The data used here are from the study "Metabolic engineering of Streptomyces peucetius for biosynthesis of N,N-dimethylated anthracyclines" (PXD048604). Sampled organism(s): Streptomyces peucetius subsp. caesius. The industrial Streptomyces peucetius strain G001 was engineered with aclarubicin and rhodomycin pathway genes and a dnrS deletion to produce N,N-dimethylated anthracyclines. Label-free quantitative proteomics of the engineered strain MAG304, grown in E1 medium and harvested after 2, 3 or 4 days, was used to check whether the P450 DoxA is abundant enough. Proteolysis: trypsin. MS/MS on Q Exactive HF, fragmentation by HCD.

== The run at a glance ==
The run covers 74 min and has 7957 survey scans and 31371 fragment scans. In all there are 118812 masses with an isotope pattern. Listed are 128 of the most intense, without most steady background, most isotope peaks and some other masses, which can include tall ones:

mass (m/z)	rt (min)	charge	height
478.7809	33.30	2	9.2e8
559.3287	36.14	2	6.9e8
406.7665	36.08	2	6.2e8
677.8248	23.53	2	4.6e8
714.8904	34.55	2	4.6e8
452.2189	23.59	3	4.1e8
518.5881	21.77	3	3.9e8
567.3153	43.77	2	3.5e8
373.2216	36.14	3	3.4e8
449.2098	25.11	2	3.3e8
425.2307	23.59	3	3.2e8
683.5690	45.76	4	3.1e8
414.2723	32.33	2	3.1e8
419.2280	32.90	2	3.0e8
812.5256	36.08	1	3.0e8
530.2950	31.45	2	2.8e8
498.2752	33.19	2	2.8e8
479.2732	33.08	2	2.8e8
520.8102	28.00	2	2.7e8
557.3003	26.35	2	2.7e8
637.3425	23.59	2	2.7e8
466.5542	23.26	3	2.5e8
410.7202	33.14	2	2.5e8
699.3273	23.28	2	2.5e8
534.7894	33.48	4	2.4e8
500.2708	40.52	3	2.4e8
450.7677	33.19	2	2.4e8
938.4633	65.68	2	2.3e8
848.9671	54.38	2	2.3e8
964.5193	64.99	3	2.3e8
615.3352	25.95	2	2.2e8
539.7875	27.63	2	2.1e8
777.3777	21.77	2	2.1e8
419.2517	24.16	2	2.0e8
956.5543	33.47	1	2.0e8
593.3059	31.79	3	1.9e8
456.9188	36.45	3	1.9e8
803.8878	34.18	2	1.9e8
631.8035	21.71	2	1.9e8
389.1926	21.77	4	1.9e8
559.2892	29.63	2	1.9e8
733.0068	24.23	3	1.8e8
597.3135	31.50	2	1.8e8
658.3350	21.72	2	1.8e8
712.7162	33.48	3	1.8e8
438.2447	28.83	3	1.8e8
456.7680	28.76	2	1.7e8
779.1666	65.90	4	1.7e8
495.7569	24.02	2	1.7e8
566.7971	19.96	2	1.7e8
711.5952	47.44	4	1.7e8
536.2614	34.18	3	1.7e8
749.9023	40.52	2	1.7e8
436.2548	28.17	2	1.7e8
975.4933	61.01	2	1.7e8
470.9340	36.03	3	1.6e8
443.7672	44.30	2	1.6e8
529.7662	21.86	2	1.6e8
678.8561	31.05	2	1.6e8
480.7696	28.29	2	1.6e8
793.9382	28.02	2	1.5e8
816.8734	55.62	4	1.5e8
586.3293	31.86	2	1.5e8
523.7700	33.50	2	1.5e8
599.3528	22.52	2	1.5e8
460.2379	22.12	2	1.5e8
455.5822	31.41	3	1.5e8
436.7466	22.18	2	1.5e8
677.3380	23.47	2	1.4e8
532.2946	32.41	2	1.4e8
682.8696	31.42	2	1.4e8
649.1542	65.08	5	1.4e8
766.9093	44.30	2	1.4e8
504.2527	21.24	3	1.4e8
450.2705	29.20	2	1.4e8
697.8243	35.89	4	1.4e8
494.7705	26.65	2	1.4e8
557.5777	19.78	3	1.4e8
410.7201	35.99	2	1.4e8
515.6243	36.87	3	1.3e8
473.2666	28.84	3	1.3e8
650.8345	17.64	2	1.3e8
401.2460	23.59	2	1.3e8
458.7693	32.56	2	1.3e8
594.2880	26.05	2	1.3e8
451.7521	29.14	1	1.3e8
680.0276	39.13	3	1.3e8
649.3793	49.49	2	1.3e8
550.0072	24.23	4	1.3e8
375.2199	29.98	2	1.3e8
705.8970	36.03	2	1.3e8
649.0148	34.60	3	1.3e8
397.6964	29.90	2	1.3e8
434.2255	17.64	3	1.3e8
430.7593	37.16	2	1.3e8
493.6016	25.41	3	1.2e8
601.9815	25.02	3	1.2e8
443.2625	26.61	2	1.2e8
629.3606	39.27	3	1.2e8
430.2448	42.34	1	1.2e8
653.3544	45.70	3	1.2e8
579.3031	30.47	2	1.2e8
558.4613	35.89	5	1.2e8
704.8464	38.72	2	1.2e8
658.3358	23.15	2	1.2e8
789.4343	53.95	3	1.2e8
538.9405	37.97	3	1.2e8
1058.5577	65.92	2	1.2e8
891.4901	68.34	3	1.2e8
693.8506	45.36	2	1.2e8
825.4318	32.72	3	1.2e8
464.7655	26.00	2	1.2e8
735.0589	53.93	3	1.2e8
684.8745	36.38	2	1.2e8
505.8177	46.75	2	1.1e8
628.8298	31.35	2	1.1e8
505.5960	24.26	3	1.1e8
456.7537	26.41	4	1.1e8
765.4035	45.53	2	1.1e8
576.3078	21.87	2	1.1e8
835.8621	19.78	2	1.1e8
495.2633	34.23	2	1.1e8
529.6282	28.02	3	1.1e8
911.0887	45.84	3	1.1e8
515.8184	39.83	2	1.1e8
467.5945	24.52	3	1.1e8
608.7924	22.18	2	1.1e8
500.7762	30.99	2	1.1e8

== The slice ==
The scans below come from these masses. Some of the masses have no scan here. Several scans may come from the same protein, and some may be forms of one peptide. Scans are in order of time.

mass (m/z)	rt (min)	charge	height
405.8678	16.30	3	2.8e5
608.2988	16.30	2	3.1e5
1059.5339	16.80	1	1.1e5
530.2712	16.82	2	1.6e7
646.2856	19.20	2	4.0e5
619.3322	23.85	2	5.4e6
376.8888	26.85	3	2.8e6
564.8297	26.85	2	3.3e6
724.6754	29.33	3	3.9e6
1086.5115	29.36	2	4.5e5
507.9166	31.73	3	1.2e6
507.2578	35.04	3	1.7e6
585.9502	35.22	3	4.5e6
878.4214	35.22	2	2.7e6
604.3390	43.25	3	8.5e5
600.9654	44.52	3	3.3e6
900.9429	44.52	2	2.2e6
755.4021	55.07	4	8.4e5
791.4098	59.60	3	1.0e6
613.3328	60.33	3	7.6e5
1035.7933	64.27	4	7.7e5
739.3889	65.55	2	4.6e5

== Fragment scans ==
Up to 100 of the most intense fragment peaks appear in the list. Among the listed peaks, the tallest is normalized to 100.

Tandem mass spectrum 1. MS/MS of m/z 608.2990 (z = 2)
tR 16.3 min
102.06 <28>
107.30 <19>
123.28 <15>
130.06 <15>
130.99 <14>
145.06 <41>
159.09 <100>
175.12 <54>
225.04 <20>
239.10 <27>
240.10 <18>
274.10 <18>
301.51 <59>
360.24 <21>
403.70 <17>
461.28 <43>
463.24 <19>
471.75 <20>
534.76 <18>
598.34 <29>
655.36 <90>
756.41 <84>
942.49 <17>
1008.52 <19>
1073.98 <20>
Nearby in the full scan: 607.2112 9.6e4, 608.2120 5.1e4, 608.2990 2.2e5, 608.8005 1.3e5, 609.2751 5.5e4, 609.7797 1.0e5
Peptide call: SGEWTGHTGKR - confident, 99%
Explained peaks: 175.12: y1 | 360.24: y3 | 461.28: y4 | 598.34: y5 | 655.36: y6 | 756.41: y7 | 942.49: y8 | 471.75: y8++ | 145.06: b2 | 274.10: b3 | 463.24: y8-NH3++ | 102.06: E immonium | 159.09: W immonium

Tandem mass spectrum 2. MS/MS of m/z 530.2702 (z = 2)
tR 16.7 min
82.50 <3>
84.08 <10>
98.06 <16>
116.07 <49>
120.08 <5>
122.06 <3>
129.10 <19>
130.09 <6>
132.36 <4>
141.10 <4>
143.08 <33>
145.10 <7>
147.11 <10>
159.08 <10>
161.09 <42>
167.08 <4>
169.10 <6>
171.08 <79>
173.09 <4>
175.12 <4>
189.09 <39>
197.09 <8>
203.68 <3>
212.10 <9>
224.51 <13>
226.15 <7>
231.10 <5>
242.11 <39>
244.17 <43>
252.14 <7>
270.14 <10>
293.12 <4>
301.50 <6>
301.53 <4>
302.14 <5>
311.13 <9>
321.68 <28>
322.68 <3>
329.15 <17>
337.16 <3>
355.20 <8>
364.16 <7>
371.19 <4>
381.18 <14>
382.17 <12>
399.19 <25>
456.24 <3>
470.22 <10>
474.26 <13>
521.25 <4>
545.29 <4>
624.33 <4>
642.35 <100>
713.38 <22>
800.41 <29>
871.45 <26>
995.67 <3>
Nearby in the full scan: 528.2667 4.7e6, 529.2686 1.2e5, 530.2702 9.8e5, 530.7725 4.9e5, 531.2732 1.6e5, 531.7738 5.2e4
Peptide call: STASAPATEPK - confident, 99%
Explained peaks: 147.11: y1 | 244.17: y2 | 474.26: y4 | 545.29: y5 | 642.35: y6 | 321.68: y6++ | 713.38: y7 | 800.41: y8 | 871.45: y9 | 189.09: b2 | 129.10: y1-H2O | 130.09: y1-NH3 | 226.15: y2-H2O | 355.20: y3-H2O | 624.33: y6-H2O | 171.08: b2-H2O | 242.11: b3-H2O | 329.15: b4-H2O | 161.09: a2 | 141.10: AP-CO internal | 145.10: TA-CO internal | 159.08: AS internal | 169.10: AP internal | 173.09: TA internal | 231.10: TE internal | 252.14: PAT-H2O internal | 270.14: PAT internal | 302.14: ATE internal | 399.19: PATE internal | 84.08: K-NH3 immonium

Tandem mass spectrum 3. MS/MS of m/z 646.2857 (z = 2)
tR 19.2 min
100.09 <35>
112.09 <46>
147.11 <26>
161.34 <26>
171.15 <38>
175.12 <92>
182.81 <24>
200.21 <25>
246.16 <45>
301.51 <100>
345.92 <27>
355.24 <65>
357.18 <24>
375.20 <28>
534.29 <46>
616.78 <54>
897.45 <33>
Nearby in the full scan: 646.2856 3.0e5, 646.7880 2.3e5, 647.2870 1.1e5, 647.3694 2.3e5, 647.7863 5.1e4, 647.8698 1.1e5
Peptide call: unassigned

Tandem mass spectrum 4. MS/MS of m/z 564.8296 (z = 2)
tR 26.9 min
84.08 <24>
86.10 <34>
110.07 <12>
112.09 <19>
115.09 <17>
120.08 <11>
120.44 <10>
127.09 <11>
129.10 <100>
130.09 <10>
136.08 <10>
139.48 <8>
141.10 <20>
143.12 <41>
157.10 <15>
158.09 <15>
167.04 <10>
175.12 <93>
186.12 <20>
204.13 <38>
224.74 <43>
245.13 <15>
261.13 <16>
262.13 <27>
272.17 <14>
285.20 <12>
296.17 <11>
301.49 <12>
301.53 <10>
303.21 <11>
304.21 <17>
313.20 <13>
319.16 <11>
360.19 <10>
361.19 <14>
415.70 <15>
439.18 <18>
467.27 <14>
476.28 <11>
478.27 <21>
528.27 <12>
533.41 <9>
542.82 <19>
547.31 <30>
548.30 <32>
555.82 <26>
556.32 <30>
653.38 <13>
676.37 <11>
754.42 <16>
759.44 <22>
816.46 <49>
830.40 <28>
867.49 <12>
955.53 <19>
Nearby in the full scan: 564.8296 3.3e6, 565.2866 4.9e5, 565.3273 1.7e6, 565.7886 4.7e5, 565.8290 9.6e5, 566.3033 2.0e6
Peptide call: GVRGPSVTLSR - confident, 99%
Explained peaks: 175.12: y1 | 476.28: y4 | 759.44: y7 | 816.46: y8 | 157.10: b2 | 313.20: b3 | 467.27: b5 | 653.38: b7 | 754.42: b8 | 867.49: b9 | 158.09: y1-NH3 | 245.13: y2-NH3 | 955.53: y9-NH3 | 478.27: y9-NH3++ | 296.17: b3-NH3 | 129.10: a2 | 285.20: a3 | 555.82: precursor-H2O++ | 556.32: precursor-NH3++ | 86.10: L/I immonium | 112.09: R-NH3 immonium

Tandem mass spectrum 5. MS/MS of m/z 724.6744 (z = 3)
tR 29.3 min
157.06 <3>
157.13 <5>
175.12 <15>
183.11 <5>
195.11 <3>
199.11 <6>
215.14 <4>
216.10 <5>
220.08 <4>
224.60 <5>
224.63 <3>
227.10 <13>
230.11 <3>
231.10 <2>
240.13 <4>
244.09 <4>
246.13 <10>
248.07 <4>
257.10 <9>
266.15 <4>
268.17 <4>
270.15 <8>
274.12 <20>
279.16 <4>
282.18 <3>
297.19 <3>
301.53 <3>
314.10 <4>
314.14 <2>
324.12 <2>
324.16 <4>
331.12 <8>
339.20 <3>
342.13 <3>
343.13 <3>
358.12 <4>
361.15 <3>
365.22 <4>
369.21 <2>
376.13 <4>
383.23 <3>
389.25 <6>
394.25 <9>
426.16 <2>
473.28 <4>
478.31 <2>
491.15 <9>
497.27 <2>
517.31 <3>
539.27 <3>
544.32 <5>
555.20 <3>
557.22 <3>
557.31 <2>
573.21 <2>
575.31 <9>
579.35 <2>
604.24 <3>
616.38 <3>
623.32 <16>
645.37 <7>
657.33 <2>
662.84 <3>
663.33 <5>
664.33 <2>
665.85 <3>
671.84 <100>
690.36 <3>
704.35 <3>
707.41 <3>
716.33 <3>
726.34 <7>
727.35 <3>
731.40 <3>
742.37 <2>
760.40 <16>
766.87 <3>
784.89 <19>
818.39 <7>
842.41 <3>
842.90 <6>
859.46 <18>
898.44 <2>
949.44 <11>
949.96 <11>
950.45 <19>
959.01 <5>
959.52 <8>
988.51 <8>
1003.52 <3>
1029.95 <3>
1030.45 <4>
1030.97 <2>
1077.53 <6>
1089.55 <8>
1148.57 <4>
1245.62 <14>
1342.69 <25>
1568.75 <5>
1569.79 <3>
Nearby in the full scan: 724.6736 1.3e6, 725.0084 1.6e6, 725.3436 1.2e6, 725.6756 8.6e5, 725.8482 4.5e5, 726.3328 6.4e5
Peptide call: IC(+57.02)SQDPEPPAKMNEGETIR - confident, 99%
Explained peaks: 175.12: y1 | 389.25: y3 | 575.31: y5 | 704.35: y6 | 818.39: y7 | 949.44: y8 | 1077.53: y9 | 539.27: y9++ | 1148.57: y10 | 1245.62: y11 | 623.32: y11++ | 1342.69: y12 | 671.84: y12++ | 1568.75: y14 | 784.89: y14++ | 842.41: y15++ | 949.96: y17++ | 1029.95: y18++ | 274.12: b2 | 361.15: b3 | 604.24: b5 | 557.31: y5-H2O | 662.84: y12-H2O++ | 663.33: y12-NH3++ | 727.35: y13-H2O++ | 246.13: a2 | 195.11: PP internal | 199.11: PE-CO internal | 215.14: TI internal | 216.10: SQ internal | 220.08: C(+57.02)S-CO internal | 227.10: PE internal | 231.10: ET internal | 244.09: QD internal | 248.07: C(+57.02)S internal | 266.15: PPA internal | 297.19: PAK internal | 324.12: DPE-H2O internal | 324.16: PEP internal | 331.12: SQD internal | 342.13: DPE internal | 358.12: C(+57.02)SQ-H2O internal | 376.13: C(+57.02)SQ internal | 394.25: PPAK internal | 491.15: C(+57.02)SQD internal | 1030.45: y18++ isotope

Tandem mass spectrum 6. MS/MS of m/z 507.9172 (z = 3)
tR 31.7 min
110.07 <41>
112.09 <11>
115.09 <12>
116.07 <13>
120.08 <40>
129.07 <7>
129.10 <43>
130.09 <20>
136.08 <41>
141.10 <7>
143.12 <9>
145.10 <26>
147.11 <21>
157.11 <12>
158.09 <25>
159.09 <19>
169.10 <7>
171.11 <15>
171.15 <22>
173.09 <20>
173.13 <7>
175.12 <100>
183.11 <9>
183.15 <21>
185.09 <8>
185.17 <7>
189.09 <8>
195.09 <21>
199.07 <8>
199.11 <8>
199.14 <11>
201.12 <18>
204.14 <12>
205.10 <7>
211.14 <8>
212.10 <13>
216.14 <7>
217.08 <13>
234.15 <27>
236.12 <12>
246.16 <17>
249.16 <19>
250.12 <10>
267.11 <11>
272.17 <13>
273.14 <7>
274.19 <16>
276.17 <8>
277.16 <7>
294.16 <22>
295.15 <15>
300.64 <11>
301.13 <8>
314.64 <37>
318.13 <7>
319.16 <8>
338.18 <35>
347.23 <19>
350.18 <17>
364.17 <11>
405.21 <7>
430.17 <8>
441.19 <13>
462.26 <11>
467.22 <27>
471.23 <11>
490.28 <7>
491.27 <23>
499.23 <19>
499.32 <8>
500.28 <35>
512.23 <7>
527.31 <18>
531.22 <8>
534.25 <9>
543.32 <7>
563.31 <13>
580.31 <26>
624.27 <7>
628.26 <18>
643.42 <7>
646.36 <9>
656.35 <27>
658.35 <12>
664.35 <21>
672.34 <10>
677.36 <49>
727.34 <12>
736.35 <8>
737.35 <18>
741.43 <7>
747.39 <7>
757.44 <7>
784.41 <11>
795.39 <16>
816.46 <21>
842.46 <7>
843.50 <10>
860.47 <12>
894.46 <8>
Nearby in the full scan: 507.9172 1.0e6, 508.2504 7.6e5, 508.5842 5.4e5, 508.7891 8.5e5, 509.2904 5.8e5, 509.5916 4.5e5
Peptide call: PTYHEVMTTDLSK - confident, 99%
Explained peaks: 147.11: y1 | 234.15: y2 | 347.23: y3 | 462.26: y4 | 563.31: y5 | 664.35: y6 | 795.39: y7 | 894.46: y8 | 199.11: b2 | 499.23: b4 | 250.12: b4++ | 314.64: b5++ | 727.34: b6 | 364.17: b6++ | 129.10: y1-H2O | 130.09: y1-NH3 | 216.14: y2-H2O | 171.11: a2 | 471.23: a4 | 318.13: TTD internal | 531.22: TYHE internal | 110.07: H immonium | 136.08: Y immonium
Another precursor seems to contribute: GHVM(+15.99)ADTDPLEYR (3+, m/z 507.23): 175.12: y1 | 195.09: b2 | 294.16: b3 | 338.18: y2 | 441.19: b4 | 467.22: y3 | 512.23: b5 | 580.31: y4 | 677.36: y5

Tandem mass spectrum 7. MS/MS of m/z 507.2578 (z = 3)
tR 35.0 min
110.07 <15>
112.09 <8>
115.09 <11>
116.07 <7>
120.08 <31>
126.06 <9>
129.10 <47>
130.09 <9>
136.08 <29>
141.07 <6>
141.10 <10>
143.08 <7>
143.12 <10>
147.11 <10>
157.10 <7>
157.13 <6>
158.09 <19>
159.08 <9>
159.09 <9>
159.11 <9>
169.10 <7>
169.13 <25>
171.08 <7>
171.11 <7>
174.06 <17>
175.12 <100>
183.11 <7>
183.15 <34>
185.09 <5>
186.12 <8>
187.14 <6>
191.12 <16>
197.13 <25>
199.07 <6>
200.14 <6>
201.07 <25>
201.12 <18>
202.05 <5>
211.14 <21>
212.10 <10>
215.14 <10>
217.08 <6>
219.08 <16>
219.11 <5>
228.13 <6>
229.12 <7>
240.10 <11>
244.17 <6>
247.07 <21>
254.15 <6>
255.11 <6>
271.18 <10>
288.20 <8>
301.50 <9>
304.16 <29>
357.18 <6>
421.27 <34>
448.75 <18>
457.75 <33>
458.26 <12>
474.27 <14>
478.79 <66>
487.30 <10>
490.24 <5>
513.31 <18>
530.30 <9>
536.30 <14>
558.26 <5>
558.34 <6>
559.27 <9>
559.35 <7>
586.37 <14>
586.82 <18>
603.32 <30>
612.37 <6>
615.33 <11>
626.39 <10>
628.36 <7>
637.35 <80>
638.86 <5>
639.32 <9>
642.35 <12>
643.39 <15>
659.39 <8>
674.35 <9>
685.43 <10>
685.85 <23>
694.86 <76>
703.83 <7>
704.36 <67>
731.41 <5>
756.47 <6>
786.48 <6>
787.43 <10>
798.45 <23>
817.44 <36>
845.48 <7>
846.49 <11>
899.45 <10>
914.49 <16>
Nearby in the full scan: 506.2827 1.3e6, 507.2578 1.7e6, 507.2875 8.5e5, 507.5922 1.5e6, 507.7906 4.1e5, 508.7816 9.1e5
Peptide call: MDTTDDRVVQALR - confident, 99%
Explained peaks: 175.12: y1 | 288.20: y2 | 487.30: y4 | 586.37: y5 | 685.43: y6 | 421.27: y7++ | 478.79: y8++ | 536.30: y9++ | 586.82: y10++ | 637.35: y11++ | 694.86: y12++ | 247.07: b2 | 158.09: y1-NH3 | 271.18: y2-NH3 | 685.85: y12-H2O++ | 219.08: a2 | 112.09: R-NH3 immonium

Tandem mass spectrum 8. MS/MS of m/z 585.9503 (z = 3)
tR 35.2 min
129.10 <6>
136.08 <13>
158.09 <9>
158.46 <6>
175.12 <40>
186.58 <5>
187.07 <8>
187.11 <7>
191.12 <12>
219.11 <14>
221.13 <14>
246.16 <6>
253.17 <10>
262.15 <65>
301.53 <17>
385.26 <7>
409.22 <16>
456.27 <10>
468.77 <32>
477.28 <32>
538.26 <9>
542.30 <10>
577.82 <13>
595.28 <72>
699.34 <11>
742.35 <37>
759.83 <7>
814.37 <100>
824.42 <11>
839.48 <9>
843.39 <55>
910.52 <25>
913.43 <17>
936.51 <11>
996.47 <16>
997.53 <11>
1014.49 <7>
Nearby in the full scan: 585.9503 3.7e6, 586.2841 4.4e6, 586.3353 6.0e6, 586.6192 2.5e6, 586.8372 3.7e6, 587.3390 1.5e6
Peptide call: LRDAENDVTFGEYAR - confident, 99%
Explained peaks: 175.12: y1 | 246.16: y2 | 409.22: y3 | 538.26: y4 | 595.28: y5 | 742.35: y6 | 843.39: y7 | 456.27: b4 | 699.34: b6 | 814.37: b7 | 913.43: b8 | 1014.49: b9 | 158.09: y1-NH3 | 253.17: b2-NH3 | 996.47: b9-H2O | 187.07: DA internal | 136.08: Y immonium

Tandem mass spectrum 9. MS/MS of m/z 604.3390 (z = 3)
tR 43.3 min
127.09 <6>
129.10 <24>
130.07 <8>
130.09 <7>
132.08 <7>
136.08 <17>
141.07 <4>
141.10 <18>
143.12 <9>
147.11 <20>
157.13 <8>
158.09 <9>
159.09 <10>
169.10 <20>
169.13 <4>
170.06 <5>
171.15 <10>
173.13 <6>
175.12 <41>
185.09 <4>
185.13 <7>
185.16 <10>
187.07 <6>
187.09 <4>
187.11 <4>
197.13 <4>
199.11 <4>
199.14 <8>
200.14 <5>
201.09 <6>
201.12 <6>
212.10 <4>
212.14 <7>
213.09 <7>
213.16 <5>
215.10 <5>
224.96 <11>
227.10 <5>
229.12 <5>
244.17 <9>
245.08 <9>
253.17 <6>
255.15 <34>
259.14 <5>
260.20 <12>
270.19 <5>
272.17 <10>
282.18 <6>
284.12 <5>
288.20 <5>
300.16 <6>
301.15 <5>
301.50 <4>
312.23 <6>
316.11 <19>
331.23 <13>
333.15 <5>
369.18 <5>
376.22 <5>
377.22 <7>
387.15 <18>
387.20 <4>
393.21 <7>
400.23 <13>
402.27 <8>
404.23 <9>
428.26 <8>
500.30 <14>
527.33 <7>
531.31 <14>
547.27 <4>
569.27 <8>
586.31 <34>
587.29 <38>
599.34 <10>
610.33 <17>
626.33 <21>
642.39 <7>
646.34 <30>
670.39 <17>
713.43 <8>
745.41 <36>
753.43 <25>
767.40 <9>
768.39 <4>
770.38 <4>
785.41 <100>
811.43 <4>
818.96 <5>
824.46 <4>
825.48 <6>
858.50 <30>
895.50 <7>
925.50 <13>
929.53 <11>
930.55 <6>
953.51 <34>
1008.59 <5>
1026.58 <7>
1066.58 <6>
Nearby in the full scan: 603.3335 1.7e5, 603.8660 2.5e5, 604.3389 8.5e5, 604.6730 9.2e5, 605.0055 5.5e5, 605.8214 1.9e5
Peptide call: LRTEVADPALVDEAALK - confident, 99%
Explained peaks: 147.11: y1 | 260.20: y2 | 331.23: y3 | 402.27: y4 | 531.31: y5 | 646.34: y6 | 745.41: y7 | 858.50: y8 | 929.53: y9 | 1026.58: y10 | 270.19: b2 | 599.34: b5 | 670.39: b6 | 785.41: b7 | 393.21: b7++ | 953.51: b9 | 1066.58: b10 | 129.10: y1-H2O | 130.09: y1-NH3 | 1008.59: y10-H2O | 253.17: b2-NH3 | 127.09: b2-NH3++ | 767.40: b7-H2O | 768.39: b7-NH3 | 642.39: a6 | 925.50: a9 | 282.18: PAL internal | 284.12: ADP internal | 300.16: EVA internal | 316.11: DEA internal | 387.15: DEAA internal | 387.20: RTE internal

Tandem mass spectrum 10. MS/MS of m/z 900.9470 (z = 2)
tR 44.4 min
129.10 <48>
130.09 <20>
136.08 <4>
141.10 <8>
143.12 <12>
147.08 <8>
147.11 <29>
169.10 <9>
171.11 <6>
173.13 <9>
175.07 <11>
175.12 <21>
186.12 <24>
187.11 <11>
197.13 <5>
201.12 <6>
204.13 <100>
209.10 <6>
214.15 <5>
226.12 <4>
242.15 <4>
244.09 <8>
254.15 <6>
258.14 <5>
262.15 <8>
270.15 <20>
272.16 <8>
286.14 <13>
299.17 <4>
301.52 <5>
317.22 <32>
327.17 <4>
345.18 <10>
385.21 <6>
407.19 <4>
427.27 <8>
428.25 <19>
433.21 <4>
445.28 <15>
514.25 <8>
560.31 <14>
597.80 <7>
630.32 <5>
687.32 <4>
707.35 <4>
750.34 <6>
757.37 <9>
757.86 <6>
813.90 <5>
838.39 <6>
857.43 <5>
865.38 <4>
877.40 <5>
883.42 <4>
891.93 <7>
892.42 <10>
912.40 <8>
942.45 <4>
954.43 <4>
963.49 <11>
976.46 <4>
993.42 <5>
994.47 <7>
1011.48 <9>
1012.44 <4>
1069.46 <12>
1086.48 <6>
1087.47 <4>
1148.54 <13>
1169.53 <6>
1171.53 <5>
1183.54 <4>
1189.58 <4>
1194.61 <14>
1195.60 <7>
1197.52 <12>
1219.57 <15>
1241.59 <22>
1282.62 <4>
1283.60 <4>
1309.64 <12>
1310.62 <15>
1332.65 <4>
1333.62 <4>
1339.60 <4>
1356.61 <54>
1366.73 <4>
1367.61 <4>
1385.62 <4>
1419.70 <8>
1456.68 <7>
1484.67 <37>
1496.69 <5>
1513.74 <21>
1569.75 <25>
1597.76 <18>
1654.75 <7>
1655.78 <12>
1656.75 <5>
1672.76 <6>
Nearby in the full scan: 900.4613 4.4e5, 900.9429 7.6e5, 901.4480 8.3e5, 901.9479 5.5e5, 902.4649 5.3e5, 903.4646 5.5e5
Peptide call: SSIGFDSLRYDDQIGK - confident, 99%
Explained peaks: 147.11: y1 | 204.13: y2 | 317.22: y3 | 445.28: y4 | 560.31: y5 | 838.39: y7 | 1194.61: y10 | 597.80: y10++ | 1309.64: y11 | 1513.74: y13 | 757.37: y13++ | 857.43: y15++ | 175.07: b2 | 345.18: b4 | 963.49: b9 | 1241.59: b11 | 1356.61: b12 | 1484.67: b13 | 1597.76: b14 | 1654.75: b15 | 129.10: y1-H2O | 130.09: y1-NH3 | 186.12: y2-H2O | 187.11: y2-NH3 | 427.27: y4-H2O | 428.25: y4-NH3 | 1496.69: y13-NH3 | 270.15: b3-H2O | 327.17: b4-H2O | 1339.60: b12-NH3 | 147.08: a2 | 1456.68: a13 | 1569.75: a14 | 891.93: precursor-H2O++ | 892.42: precursor-NH3++ | 143.12: IG-CO internal | 171.11: IG internal | 173.13: SI-CO internal | 201.12: SI internal | 214.15: QI-CO internal | 242.15: QI internal | 244.09: DQ internal | 258.14: SIG internal | 299.17: QIG internal | 433.21: IGFD internal | 136.08: Y immonium

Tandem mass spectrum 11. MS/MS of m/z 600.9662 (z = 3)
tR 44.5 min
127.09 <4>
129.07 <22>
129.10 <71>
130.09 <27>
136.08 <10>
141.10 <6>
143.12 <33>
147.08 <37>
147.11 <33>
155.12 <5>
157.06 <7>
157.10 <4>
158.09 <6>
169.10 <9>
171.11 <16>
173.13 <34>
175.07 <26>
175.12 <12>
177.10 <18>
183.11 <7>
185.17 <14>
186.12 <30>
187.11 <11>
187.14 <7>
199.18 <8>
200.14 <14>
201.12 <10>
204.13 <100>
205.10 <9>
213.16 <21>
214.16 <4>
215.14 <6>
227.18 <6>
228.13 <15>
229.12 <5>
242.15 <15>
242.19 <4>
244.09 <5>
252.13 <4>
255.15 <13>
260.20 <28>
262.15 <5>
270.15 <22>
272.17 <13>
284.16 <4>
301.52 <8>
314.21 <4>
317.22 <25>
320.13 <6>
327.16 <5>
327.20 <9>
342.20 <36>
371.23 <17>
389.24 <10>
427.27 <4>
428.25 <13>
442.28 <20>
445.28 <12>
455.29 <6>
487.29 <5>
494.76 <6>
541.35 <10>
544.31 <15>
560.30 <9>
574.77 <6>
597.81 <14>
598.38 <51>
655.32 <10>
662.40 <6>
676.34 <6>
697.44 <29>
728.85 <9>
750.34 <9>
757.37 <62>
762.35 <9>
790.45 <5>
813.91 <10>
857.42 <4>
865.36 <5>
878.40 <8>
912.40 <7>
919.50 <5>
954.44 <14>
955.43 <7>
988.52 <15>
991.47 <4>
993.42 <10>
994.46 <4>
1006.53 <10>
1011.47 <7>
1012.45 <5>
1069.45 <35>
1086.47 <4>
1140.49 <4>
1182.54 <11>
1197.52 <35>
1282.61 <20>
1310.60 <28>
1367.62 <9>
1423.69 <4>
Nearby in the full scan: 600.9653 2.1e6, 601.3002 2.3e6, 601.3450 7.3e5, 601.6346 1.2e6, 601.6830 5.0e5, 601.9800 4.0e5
Same neutral mass as scan 10, at another charge and at about the same time. The peaks in common include scan 10's y1, y2, y3, y4, y5, y10++, y13++ and y15++.
Peptide call: SSIGFDSLRYDDQIGK - confident, 99%
Explained peaks: 147.11: y1 | 204.13: y2 | 317.22: y3 | 445.28: y4 | 560.30: y5 | 597.81: y10++ | 655.32: y11++ | 728.85: y12++ | 757.37: y13++ | 813.91: y14++ | 857.42: y15++ | 175.07: b2 | 129.10: y1-H2O | 130.09: y1-NH3 | 186.12: y2-H2O | 187.11: y2-NH3 | 427.27: y4-H2O | 428.25: y4-NH3 | 157.06: b2-H2O | 270.15: b3-H2O | 327.16: b4-H2O | 147.08: a2 | 320.13: GFD internal | 136.08: Y immonium

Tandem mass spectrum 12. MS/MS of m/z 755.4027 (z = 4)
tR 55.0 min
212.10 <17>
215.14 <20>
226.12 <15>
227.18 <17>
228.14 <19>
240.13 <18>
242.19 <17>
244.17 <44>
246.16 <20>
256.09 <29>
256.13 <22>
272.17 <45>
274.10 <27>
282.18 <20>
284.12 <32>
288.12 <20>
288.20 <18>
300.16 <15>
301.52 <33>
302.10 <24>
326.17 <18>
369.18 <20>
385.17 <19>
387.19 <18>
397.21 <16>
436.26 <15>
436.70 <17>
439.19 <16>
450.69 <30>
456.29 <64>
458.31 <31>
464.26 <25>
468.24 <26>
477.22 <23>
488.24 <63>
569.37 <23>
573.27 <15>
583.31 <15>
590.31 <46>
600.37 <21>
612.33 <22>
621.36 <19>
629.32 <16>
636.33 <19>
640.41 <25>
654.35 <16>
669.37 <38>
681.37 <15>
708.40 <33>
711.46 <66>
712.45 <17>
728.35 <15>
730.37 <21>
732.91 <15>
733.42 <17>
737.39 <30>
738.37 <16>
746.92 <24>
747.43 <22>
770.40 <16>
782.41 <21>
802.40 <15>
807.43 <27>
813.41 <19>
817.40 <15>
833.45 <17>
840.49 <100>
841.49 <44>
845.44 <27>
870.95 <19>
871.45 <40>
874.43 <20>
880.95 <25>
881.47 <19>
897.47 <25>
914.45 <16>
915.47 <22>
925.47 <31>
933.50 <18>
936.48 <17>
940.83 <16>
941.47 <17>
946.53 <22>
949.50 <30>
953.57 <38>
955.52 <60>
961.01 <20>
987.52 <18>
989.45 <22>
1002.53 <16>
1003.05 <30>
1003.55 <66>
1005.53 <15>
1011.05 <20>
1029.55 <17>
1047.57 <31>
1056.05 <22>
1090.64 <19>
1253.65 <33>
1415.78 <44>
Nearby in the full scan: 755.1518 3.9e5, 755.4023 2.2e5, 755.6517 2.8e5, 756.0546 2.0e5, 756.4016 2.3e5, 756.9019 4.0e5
Peptide call: TPGEYASGHLPGAHNIPLDHLEAALPALR picked at isotope +1 - probable, 85%
Explained peaks: 288.20: y2 | 456.29: y4 | 569.37: y5 | 640.41: y6 | 711.46: y7 | 840.49: y8 | 953.57: y9 | 1090.64: y10 | 1415.78: y13 | 708.40: y13++ | 1003.05: y19++ | 256.13: b3 | 385.17: b4 | 450.69: b9++ | 228.14: a3 | 226.12: PGA internal | 282.18: ALP internal | 284.12: PGE internal | 326.17: PLD internal | 477.22: PGAHN internal | 1003.55: y19++ isotope

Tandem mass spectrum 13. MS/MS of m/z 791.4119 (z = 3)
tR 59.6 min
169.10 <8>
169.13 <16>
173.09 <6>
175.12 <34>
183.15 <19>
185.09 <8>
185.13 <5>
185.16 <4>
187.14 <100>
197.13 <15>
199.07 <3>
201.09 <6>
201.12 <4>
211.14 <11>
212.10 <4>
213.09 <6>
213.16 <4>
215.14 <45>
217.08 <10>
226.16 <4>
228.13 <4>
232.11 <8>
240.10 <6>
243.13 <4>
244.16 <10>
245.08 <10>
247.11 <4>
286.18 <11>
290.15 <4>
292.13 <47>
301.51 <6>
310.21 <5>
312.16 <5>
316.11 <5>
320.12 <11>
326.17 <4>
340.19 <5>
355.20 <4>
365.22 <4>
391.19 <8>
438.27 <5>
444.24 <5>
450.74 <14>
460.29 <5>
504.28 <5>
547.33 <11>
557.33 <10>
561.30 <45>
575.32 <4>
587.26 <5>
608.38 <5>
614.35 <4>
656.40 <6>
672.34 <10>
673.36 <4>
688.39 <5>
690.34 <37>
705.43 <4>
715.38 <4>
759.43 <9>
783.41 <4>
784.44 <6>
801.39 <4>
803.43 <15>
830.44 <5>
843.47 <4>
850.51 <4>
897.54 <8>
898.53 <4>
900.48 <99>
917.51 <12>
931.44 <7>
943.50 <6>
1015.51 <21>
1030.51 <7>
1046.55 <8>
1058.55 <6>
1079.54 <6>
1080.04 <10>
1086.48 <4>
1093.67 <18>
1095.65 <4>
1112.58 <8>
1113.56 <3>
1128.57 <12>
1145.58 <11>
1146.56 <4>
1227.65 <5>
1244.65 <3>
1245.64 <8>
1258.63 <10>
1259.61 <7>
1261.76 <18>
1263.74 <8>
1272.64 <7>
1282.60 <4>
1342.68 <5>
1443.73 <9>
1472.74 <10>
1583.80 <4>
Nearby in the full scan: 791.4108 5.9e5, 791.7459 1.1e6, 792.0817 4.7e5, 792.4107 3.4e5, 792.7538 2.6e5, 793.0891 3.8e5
Peptide call: TLAEDTGLKTDVLDPLEGITDR - confident, 99%
Explained peaks: 175.12: y1 | 290.15: y2 | 391.19: y3 | 504.28: y4 | 561.30: y5 | 690.34: y6 | 803.43: y7 | 900.48: y8 | 450.74: y8++ | 1015.51: y9 | 1227.65: y11 | 1342.68: y12 | 1443.73: y13 | 1079.54: y20++ | 215.14: b2 | 286.18: b3 | 801.39: b8 | 1145.58: b11 | 1244.65: b12 | 1472.74: b14 | 672.34: y6-H2O | 197.13: b2-H2O | 187.14: a2 | 173.09: AE-CO internal | 183.15: PL-CO internal | 185.09: DP-CO internal | 185.13: LA internal | 185.16: VL-CO internal | 199.07: DT-H2O internal | 201.09: AE internal | 211.14: PL internal | 213.09: DP internal | 213.16: VL internal | 217.08: DT internal | 243.13: LE internal | 245.08: ED internal | 316.11: AED internal | 326.17: LDP internal | 340.19: PLE internal | 444.24: KTDV internal | 1080.04: y20++ isotope

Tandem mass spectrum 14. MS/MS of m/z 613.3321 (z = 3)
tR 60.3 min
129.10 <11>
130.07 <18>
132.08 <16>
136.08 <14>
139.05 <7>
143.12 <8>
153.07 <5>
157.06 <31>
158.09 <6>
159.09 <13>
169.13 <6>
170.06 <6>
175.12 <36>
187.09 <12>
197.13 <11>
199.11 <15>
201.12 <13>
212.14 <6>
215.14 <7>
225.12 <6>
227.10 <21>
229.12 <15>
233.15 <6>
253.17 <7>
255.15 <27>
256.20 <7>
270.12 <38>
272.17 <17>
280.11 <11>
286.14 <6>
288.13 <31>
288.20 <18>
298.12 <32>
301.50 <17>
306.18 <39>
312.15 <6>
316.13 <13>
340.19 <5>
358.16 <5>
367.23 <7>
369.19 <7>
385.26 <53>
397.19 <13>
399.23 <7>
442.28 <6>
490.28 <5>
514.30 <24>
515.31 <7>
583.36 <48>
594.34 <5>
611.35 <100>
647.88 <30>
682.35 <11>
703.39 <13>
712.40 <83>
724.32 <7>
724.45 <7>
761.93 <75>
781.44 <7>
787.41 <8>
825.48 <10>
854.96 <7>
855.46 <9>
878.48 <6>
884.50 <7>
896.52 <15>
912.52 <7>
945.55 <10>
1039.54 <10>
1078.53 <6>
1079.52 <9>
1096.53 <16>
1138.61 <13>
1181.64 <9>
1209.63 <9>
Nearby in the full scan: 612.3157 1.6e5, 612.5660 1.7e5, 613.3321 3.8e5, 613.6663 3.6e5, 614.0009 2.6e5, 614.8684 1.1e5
Peptide call: EWVEELRATLPELPR - confident, 99%
Explained peaks: 175.12: y1 | 272.17: y2 | 385.26: y3 | 514.30: y4 | 611.35: y5 | 306.18: y5++ | 724.45: y6 | 825.48: y7 | 896.52: y8 | 583.36: y10++ | 647.88: y11++ | 712.40: y12++ | 761.93: y13++ | 854.96: y14++ | 316.13: b2 | 158.09: y1-NH3 | 255.15: y2-NH3 | 703.39: y12-H2O++ | 298.12: b2-H2O | 397.19: b3-H2O | 1096.53: b9-H2O | 1209.63: b10-H2O | 288.13: a2 | 197.13: TL-H2O internal | 199.11: PE-CO internal | 201.12: VE-CO internal | 215.14: TL internal | 227.10: PE internal | 229.12: VE internal | 340.19: LPE internal | 358.16: VEE internal | 442.28: LRAT internal | 159.09: W immonium | 855.46: y14++ isotope

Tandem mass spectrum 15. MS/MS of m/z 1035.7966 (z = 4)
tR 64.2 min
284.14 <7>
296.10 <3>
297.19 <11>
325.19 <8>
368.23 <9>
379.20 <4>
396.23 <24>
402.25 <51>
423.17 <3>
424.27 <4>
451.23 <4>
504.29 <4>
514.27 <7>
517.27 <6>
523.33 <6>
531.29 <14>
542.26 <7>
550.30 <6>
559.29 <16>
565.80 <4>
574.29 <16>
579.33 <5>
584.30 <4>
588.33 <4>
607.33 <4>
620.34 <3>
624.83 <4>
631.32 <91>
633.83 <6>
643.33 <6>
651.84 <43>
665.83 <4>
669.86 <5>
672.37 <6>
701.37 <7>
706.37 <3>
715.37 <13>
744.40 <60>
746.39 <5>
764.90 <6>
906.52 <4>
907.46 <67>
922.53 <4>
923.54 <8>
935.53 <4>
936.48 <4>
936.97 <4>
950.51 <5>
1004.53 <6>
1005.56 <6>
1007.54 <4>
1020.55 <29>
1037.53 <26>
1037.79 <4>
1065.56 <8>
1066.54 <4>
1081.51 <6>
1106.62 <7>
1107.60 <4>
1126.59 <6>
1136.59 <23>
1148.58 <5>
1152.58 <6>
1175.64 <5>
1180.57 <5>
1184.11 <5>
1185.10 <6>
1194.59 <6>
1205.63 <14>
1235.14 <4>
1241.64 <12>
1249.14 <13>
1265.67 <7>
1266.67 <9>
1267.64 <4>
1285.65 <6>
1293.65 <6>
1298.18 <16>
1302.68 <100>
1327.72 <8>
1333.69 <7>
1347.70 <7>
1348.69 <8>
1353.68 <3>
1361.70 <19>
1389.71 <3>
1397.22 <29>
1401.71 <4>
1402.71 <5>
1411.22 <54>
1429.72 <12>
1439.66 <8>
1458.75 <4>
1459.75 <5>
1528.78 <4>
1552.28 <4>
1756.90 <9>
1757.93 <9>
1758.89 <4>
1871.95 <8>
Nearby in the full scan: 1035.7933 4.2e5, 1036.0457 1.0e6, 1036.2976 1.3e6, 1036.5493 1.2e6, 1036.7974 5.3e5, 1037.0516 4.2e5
Peptide call: VPIGRPISNATC(+57.02)YVLDDM(+15.99)LRPQPAGVPGQLYIGGDGVAR picked at isotope +1 - probable, 85%
Explained peaks: 402.25: y4 | 517.27: y5 | 574.29: y6 | 631.32: y7 | 744.40: y8 | 907.46: y9 | 1020.55: y10 | 1205.63: y12 | 1302.68: y13 | 651.84: y13++ | 701.37: y14++ | 1458.75: y15 | 1004.53: y20++ | 523.33: b5 | 1106.62: b11 | 1266.67: b12 | 633.83: b12++ | 1429.72: b13 | 715.37: b13++ | 1528.78: b14 | 764.90: b14++ | 1756.90: b16 | 1871.95: b17 | 1066.54: b19++ | 565.80: y11-H2O++ | 1285.65: y13-NH3 | 643.33: y13-NH3++ | 624.83: b12-H2O++ | 1184.11: b21-H2O++ | 325.19: PAGV internal | 396.23: PGQL internal | 423.17: C(+57.02)YV internal | 424.27: PIGR internal | 451.23: PQPAG internal | 550.30: PQPAGV internal | 559.29: PGQLY internal | 584.30: PISNAT internal | 672.37: PGQLYI internal | 1459.75: y15 isotope

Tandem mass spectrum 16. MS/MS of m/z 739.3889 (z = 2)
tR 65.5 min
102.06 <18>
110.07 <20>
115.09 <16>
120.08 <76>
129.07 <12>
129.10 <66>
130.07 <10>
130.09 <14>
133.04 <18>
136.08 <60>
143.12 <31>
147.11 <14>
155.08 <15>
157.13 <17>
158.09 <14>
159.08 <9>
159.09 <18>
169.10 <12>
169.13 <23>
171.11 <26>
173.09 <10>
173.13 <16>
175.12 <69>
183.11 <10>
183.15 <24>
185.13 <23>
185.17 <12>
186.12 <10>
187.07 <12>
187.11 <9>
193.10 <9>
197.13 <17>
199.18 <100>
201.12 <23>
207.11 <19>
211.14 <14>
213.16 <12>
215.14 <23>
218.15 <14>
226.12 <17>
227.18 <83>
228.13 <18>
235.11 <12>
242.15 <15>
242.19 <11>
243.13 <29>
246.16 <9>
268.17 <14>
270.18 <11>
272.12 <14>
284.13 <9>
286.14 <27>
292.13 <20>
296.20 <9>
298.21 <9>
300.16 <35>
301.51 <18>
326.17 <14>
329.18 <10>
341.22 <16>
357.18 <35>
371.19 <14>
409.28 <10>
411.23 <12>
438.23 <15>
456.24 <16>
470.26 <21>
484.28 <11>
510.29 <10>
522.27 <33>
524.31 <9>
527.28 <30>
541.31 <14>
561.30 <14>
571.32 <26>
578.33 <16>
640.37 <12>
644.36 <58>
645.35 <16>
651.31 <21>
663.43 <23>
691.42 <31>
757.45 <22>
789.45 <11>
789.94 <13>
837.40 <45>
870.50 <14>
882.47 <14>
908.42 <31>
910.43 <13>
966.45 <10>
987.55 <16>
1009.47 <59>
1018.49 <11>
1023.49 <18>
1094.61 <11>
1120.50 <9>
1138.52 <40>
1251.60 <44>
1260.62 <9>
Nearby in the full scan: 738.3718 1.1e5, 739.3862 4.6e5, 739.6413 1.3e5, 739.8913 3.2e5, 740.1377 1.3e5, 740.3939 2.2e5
Peptide call: LLLETAWEAFER - confident, 99%
Explained peaks: 175.12: y1 | 522.27: y4 | 651.31: y5 | 837.40: y6 | 908.42: y7 | 1009.47: y8 | 1138.52: y9 | 1251.60: y10 | 227.18: b2 | 158.09: y1-NH3 | 1120.50: y9-H2O | 199.18: a2 | 102.06: E immonium | 120.08: F immonium | 159.09: W immonium

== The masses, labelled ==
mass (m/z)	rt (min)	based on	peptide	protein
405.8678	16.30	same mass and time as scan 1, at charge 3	SGEWTGHTGKR	-
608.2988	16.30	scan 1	SGEWTGHTGKR	-
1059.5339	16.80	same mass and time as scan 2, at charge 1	STASAPATEPK	-
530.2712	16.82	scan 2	STASAPATEPK	-
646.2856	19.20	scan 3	not assigned	-
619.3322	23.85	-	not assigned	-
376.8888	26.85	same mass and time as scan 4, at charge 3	GVRGPSVTLSR	nusA
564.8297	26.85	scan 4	GVRGPSVTLSR	nusA
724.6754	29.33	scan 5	IC(+57.02)SQDPEPPAKMNEGETIR	-
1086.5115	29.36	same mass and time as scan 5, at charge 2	IC(+57.02)SQDPEPPAKMNEGETIR	-
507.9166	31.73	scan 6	PTYHEVMTTDLSK	-
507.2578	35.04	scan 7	MDTTDDRVVQALR	-
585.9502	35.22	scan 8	LRDAENDVTFGEYAR	nusA
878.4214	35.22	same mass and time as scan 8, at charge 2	LRDAENDVTFGEYAR	nusA
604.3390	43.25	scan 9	LRTEVADPALVDEAALK	-
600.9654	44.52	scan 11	SSIGFDSLRYDDQIGK	-
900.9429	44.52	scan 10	SSIGFDSLRYDDQIGK	-
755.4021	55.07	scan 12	TPGEYASGHLPGAHNIPLDHLEAALPALR picked at isotope +1	-
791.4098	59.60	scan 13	TLAEDTGLKTDVLDPLEGITDR	-
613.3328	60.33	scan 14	EWVEELRATLPELPR	-
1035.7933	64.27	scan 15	VPIGRPISNATC(+57.02)YVLDDM(+15.99)LRPQPAGVPGQLYIGGDGVAR picked at isotope +1	-
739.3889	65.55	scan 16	LLLETAWEAFER	-

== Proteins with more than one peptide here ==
- Scans 4 and 8: 2 peptides of Transcription termination/antitermination protein NusA (nusA, A0ABY6IFQ4). These scans cover residues 98-112 and 170-180 of its 331 residues.